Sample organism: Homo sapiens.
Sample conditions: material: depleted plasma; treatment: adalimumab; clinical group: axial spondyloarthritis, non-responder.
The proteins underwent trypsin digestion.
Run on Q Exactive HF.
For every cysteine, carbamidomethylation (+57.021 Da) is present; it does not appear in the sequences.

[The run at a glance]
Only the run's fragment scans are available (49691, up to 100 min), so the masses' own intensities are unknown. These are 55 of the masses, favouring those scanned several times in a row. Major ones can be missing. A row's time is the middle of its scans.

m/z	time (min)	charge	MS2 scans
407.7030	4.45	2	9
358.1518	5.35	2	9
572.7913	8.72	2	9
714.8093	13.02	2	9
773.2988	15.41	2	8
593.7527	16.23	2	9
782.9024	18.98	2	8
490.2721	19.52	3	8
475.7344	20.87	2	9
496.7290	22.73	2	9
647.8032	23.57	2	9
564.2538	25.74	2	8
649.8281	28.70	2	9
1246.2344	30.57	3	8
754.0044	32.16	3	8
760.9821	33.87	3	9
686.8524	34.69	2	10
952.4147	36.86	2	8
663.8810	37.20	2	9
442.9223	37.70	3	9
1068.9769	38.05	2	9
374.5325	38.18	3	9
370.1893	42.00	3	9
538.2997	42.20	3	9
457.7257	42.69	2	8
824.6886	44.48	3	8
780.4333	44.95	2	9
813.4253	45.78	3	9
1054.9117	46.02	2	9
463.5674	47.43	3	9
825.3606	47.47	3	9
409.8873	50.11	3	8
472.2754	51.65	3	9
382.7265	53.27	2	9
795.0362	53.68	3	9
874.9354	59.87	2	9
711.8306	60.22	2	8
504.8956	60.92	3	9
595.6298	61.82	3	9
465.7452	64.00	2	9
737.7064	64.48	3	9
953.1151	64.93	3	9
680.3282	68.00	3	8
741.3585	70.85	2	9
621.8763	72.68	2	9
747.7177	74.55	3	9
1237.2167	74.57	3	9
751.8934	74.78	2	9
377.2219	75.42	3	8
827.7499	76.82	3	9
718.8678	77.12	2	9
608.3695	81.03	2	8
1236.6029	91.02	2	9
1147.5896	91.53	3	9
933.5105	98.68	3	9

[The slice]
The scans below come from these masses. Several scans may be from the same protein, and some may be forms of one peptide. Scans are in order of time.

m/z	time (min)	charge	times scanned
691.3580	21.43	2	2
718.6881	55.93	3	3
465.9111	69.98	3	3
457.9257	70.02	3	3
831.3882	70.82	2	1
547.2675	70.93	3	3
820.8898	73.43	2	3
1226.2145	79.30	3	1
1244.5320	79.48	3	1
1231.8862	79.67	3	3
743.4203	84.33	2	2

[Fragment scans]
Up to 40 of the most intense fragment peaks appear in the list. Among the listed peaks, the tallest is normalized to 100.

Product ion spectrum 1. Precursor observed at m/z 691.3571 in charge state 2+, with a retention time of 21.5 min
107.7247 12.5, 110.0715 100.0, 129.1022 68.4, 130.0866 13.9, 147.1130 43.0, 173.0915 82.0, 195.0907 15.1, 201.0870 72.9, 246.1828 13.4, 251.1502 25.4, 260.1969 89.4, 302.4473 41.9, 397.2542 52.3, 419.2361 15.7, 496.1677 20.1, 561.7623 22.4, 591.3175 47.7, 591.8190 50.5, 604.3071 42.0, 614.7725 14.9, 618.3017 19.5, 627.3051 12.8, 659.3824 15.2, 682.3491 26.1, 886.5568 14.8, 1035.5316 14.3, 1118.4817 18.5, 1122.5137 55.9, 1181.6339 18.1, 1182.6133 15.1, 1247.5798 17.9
Sequence: AETGDKVYVHLK plus a sodium ion in place of a proton (+21.982 Da), site not determined
Confidence in the match: good, 90%
Source protein: Ceruloplasmin (CP, P00450)
Matched peaks: 110.0715 (H immonium), 129.1022 (y1-H2O), 130.0866 (y1-NH3), 147.1130 (y1), 173.0915 (a2), 201.0870 (b2), 251.1502 (internal HL), 260.1969 (y2), 397.2542 (y3), 496.1677 (b5), 561.7623 (b10^2), 591.3175 (y10^2), 591.8190 (y10^2+i), 618.3017 (b11^2), 659.3824 (y5), 682.3491 (precursor-H2O^2), 886.5568 (y7), 1122.5137 (b10), 1181.6339 (y10)

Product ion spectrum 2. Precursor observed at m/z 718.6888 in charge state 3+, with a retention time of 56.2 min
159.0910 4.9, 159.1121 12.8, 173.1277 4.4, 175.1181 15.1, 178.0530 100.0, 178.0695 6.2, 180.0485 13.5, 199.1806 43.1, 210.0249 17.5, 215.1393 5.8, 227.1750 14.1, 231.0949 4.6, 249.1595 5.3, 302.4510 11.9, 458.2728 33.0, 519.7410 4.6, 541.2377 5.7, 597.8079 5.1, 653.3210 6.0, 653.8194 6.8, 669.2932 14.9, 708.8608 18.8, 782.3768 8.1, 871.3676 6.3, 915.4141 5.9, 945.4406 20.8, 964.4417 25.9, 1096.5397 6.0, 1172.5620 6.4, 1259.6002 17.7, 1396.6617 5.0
Sequence: LISVDTEHSNIYLQN(-nh3)GPDR
Confidence in the match: fair, 65%
Competing matches: LISVDTEHSNIYLQ(-nh3)NGPDR - speculative, 5%; another sequence or form - speculative, 30%
The doubt is over which residue is modified.
Source protein: Ceruloplasmin (CP, P00450), if the peptide is right
Matched peaks under the best match: 175.1181 (y1), 199.1806 (a2), 227.1750 (b2), 231.0949 (internal TE), 541.2377 (y5), 669.2932 (y6), 782.3768 (y7), 945.4406 (y8), 964.4417 (y17^2), 1172.5620 (y10), 1259.6002 (y11), 1396.6617 (y12)

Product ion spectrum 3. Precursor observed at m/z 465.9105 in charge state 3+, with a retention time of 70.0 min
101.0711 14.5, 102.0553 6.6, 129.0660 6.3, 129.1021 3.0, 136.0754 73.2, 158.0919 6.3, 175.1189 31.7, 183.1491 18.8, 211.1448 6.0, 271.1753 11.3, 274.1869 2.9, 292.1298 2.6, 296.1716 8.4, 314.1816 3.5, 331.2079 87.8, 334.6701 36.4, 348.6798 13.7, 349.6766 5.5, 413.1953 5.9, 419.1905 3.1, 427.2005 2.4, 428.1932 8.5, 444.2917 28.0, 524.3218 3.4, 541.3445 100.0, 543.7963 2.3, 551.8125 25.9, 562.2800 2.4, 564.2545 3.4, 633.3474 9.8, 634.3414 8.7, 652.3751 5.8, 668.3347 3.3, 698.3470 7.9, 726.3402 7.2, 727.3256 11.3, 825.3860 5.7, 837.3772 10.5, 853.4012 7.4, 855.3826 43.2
Sequence: GAYPLSIEPIGVR with an aluminium ion in place of three protons (+23.958 Da); the site is not settled
Confidence in the match: good, 90%
Source protein: Ceruloplasmin (CP, P00450)
Matched peaks: 101.0711 (a2), 129.0660 (b2), 136.0754 (Y immonium), 158.0919 (y1-NH3), 175.1189 (y1), 183.1491 (internal PL-CO), 211.1448 (internal PL), 271.1753 (y5^2), 274.1869 (y2), 292.1298 (b3), 314.1816 (y3-NH3), 331.2079 (y3), 444.2917 (y4), 524.3218 (y5-NH3), 541.3445 (y5), 543.7963 (y10-H2O^2), 634.3414 (y11^2), 837.3772 (b8-H2O), 855.3826 (b8)

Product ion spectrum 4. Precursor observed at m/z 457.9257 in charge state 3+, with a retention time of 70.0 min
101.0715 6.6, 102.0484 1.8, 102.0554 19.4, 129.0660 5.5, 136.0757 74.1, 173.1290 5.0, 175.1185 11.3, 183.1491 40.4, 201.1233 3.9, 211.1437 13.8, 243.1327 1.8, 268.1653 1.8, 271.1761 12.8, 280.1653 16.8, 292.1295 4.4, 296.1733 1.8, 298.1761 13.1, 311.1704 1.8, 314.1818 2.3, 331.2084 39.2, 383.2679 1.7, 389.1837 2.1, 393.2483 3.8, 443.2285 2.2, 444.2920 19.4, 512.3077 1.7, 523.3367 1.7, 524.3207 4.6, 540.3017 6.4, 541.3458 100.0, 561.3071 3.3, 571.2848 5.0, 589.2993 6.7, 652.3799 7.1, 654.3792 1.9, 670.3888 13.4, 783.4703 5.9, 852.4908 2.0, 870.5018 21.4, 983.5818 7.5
Compared with scan 3, this peptide measures about 23.95 Da lighter. The peaks in common include that scan's b2, b3, y1, y3, y4, y5 and y5^2.
Sequence: GAYPLSIEPIGVR
Confidence in the match: firm, 99%
Source protein: Ceruloplasmin (CP, P00450)
Matched peaks: 101.0715 (a2), 102.0554 (E immonium), 129.0660 (b2), 136.0757 (Y immonium), 173.1290 (internal LS-CO), 175.1185 (y1), 183.1491 (internal PL-CO), 201.1233 (internal LS), 211.1437 (internal PL), 243.1327 (internal IE), 268.1653 (internal PIG), 271.1761 (y5^2), 280.1653 (internal PLS-H2O), 292.1295 (b3), 298.1761 (internal PLS), 314.1818 (y3-NH3), 331.2084 (y3), 389.1837 (b4), 444.2920 (y4), 524.3207 (y5-NH3), 540.3017 (internal PLSIE), 541.3458 (y5), 571.2848 (b6-H2O), 589.2993 (b6), 652.3799 (y6-H2O), 670.3888 (y6), 783.4703 (y7), 852.4908 (y8-H2O), 870.5018 (y8), 983.5818 (y9)

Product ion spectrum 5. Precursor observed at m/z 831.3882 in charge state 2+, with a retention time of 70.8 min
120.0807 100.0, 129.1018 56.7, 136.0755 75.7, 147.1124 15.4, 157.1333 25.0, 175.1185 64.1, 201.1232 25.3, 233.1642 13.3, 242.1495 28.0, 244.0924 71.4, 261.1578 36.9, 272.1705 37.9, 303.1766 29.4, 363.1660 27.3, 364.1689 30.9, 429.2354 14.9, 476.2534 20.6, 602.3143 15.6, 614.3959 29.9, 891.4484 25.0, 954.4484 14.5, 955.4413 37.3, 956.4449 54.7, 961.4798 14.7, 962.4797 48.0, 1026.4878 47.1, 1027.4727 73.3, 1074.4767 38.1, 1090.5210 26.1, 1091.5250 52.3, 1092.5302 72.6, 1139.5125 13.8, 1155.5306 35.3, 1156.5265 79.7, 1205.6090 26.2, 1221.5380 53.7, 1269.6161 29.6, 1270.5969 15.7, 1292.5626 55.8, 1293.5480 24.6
Sequence: AGLQAFFQVQECNK with a sodium ion in place of a proton (+21.982 Da); the site is not settled
Confidence in the match: tentative, 40%
Competing matches: another sequence or form - tentative, 60%
Source protein: Ceruloplasmin (CP, P00450), if the peptide is right
Matched peaks: 120.0807 (F immonium), 129.1018 (y1-H2O), 147.1124 (y1), 242.1495 (b3), 261.1578 (y2), 1074.4767 (y8), 1221.5380 (y9), 1292.5626 (y10)

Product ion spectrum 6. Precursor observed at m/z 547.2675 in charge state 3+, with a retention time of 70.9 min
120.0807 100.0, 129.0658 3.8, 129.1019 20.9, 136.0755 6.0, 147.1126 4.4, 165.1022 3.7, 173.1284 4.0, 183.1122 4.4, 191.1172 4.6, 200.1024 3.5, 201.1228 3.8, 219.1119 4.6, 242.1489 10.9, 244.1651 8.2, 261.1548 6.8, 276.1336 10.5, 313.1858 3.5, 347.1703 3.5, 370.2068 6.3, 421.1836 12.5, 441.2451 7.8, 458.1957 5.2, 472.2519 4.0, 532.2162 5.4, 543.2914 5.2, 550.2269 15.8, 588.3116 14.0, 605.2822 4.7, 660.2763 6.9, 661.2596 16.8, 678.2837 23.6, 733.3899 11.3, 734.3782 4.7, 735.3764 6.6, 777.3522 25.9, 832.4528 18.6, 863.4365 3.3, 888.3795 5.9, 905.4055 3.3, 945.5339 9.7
Sequence: AGLQAFFQVQECNK
Confidence in the match: firm, 99%
Source protein: Ceruloplasmin (CP, P00450)
Matched peaks: 120.0807 (F immonium), 129.0658 (b2), 129.1019 (y1-H2O), 147.1126 (y1), 191.1172 (internal AF-CO), 200.1024 (internal QA), 219.1119 (internal AF), 242.1489 (b3), 261.1548 (y2), 276.1336 (internal FQ), 313.1858 (internal LQA), 347.1703 (internal QAF), 370.2068 (b4), 421.1836 (y3), 441.2451 (b5), 532.2162 (y4-H2O), 550.2269 (y4), 588.3116 (b6), 660.2763 (y5-H2O), 661.2596 (y5-NH3), 678.2837 (y5), 735.3764 (b7), 777.3522 (y6), 863.4365 (b8), 888.3795 (y7-NH3), 905.4055 (y7)

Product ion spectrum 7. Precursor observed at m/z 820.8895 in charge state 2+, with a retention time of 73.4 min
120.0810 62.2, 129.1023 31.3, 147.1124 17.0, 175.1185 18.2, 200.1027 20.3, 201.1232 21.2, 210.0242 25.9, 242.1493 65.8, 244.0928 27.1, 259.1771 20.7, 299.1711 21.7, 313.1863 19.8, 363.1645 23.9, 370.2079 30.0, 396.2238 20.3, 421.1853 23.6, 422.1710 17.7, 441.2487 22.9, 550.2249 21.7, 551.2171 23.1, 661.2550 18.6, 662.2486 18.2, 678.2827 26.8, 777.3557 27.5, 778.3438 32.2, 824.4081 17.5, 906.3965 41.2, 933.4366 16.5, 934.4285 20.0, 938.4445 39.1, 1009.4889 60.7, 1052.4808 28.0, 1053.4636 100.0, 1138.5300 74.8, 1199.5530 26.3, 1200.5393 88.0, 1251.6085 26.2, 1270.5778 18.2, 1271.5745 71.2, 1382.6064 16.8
Relative to scan 6, this peptide measures about 0.98 Da heavier. Shared peaks include scan 6's b3, b4, b5, y1, y3, y4, y5 and y6. Shifted by that mass: scan 6's y7 to 906.3965.
Sequence: AGLQAFFQ(deam)VQECNK
Confidence in the match: good, 95%
Source protein: Ceruloplasmin (CP, P00450)
Matched peaks: 120.0810 (F immonium), 129.1023 (y1-H2O), 147.1124 (y1), 200.1027 (internal QA), 242.1493 (b3), 299.1711 (internal GLQ), 313.1863 (internal LQA), 370.2079 (b4), 421.1853 (y3), 441.2487 (b5), 550.2249 (y4), 661.2550 (y5-NH3), 678.2827 (y5), 777.3557 (y6), 906.3965 (y7), 1053.4636 (y8), 1200.5393 (y9), 1271.5745 (y10), 1382.6064 (y11-NH3)

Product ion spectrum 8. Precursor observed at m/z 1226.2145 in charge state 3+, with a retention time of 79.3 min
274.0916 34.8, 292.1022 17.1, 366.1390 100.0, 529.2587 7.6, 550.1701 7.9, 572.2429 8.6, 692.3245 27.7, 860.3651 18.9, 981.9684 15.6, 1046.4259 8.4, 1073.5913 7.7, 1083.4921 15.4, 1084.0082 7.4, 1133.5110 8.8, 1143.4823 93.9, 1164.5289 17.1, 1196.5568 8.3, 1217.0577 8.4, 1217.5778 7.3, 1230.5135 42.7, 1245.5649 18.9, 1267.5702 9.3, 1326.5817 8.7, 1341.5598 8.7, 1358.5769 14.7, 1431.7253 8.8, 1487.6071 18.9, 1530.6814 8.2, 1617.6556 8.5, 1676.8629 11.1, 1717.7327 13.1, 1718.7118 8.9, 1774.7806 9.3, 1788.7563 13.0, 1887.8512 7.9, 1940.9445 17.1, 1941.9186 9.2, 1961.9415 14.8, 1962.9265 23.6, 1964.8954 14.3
Sequence: ADDKVYPGEQYTYMLLATEEQ(-nh3)SPGEGDGNCVTR
Confidence in the match: speculative, 20%
Competing matches: ADDKVYPGEQYTYMLLATEEQSPGEGDGN(-nh3)CVTR - speculative, 15%; another sequence or form - fair, 65%
The doubt is over which residue is modified.
Source protein: Ceruloplasmin (CP, P00450), if the peptide is right
Matched peaks under the best match: 529.2587 (b5), 572.2429 (y11-H2O^2), 692.3245 (b6), 860.3651 (y8-H2O), 1046.4259 (y10-H2O), 1143.4823 (y11-H2O), 1230.5135 (y12-H2O), 1326.5817 (b24-H2O^2), 1341.5598 (y13-H2O), 1530.6814 (b13), 1617.6556 (y15), 1718.7118 (y16), 1774.7806 (b15), 1887.8512 (b16), 1940.9445 (b17-H2O), 1941.9186 (b17-NH3)

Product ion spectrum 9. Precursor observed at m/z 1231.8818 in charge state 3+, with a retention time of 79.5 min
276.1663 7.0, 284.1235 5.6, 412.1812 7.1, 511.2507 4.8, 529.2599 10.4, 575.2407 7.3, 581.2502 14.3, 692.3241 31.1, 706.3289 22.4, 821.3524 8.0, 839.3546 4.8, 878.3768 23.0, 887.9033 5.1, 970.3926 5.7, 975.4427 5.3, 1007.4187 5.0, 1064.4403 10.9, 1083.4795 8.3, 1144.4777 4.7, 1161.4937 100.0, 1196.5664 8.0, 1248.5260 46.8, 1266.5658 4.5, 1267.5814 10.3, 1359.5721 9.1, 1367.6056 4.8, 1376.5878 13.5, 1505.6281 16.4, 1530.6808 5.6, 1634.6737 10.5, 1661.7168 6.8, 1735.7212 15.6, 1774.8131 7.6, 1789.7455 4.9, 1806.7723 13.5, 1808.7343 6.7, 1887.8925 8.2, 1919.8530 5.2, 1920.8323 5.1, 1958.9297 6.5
Sequence: ADDKVYPGEQYTYMLLATEEQSPGEGDGNCVTR
Confidence in the match: firm, 99%
Source protein: Ceruloplasmin (CP, P00450)
Matched peaks: 276.1663 (y2), 284.1235 (internal PGE), 412.1812 (b4-H2O), 511.2507 (b5-H2O), 529.2599 (b5), 581.2502 (y11^2), 692.3241 (b6), 706.3289 (y6), 821.3524 (y7), 878.3768 (y8), 887.9033 (b15^2), 975.4427 (b9), 1007.4187 (y9), 1064.4403 (y10), 1144.4777 (y11-NH3), 1161.4937 (y11), 1248.5260 (y12), 1266.5658 (b11), 1359.5721 (y13-NH3), 1367.6056 (b12), 1376.5878 (y13), 1505.6281 (y14), 1530.6808 (b13), 1634.6737 (y15), 1661.7168 (b14), 1735.7212 (y16), 1774.8131 (b15), 1789.7455 (y17-NH3), 1806.7723 (y17), 1887.8925 (b16), 1919.8530 (y18), 1958.9297 (b17)

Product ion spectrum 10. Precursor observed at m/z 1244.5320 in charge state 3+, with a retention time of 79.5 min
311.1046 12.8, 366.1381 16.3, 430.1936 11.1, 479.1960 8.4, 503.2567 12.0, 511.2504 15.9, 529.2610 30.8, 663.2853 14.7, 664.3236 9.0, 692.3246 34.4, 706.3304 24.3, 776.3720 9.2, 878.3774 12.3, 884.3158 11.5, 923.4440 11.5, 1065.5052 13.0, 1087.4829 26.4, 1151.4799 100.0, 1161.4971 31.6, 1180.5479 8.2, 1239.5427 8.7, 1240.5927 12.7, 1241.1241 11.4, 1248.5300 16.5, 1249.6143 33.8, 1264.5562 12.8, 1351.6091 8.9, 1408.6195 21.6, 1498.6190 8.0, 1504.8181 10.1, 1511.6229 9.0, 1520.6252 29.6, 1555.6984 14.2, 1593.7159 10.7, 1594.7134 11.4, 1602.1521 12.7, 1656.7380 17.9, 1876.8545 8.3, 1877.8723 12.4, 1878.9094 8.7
Sequence: ADDKVYPGEQYTYMLLATEEQSPGEGDGNCVTR + a calcium ion in place of two protons (+37.947 Da) (site open)
Confidence in the match: tentative, 40%
Competing matches: another sequence or form - tentative, 60%
Source protein: Ceruloplasmin (CP, P00450), if the peptide is right
Matched peaks: 430.1936 (b4), 511.2504 (b5-H2O), 529.2610 (b5), 692.3246 (b6), 706.3304 (y6), 878.3774 (y8), 1161.4971 (y11), 1248.5300 (y12), 1511.6229 (y27-H2O^2), 1520.6252 (y27^2), 1602.1521 (y28^2)

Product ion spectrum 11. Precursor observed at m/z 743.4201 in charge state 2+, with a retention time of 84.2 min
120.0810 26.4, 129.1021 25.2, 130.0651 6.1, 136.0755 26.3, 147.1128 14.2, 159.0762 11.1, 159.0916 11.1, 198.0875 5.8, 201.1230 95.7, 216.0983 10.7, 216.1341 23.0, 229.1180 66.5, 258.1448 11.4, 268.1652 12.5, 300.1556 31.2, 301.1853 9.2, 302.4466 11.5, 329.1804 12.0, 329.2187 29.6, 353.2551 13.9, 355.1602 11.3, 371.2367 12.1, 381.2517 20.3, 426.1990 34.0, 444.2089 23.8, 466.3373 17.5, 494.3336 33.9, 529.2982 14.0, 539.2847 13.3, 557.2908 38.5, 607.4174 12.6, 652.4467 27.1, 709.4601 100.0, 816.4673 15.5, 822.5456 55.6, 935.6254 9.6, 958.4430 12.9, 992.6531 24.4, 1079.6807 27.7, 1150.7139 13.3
Sequence: DIASGLIGP(ox)LIICK
Confidence in the match: speculative, 35%
Competing matches: another sequence or form - fair, 65%
Source protein: Ceruloplasmin (CP, P00450), if the peptide is right
Matched peaks: 129.1021 (y1-H2O), 147.1128 (y1), 198.0875 (internal ASG-H2O), 201.1230 (a2), 216.0983 (internal ASG), 229.1180 (b2), 258.1448 (internal SGL), 300.1556 (b3), 329.1804 (internal IASG), 426.1990 (b5-H2O), 444.2089 (b5), 529.2982 (a6), 539.2847 (b6-H2O), 557.2908 (b6), 816.4673 (y7)

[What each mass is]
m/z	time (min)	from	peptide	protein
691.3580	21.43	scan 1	AETGDKVYVHLK and a sodium ion in place of a proton (+21.982 Da), position not fixed by the fragments	CP
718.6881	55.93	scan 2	LISVDTEHSNIYLQN(-nh3)GPDR (uncertain)	CP, if the peptide is right
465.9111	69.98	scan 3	GAYPLSIEPIGVR, carrying an aluminium ion in place of three protons (+23.958 Da) at an undetermined site	CP
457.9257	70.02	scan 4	GAYPLSIEPIGVR	CP
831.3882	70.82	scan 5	AGLQAFFQVQECNK plus a sodium ion in place of a proton (+21.982 Da), site not determined (only a guess)	CP, if the peptide is right
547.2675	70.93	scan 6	AGLQAFFQVQECNK	CP
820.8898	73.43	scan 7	AGLQAFFQ(deam)VQECNK	CP
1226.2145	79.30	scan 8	ADDKVYPGEQYTYMLLATEEQ(-nh3)SPGEGDGNCVTR (only a guess)	CP, if the peptide is right
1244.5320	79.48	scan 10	ADDKVYPGEQYTYMLLATEEQSPGEGDGNCVTR, carrying a calcium ion in place of two protons (+37.947 Da) at an undetermined site (only a guess)	CP, if the peptide is right
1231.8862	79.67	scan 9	ADDKVYPGEQYTYMLLATEEQSPGEGDGNCVTR	CP
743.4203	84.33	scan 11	DIASGLIGP(ox)LIICK (only a guess)	CP, if the peptide is right

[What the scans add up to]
- Scans 1, 3, 4, 6, 7 and 9: 4 peptides of Ceruloplasmin (CP, P00450). These scans cover residues 99-110, 145-177, 346-359 and 469-481 of its 1065 residues. Scans 2, 5, 8, 10 and 11 may belong here too.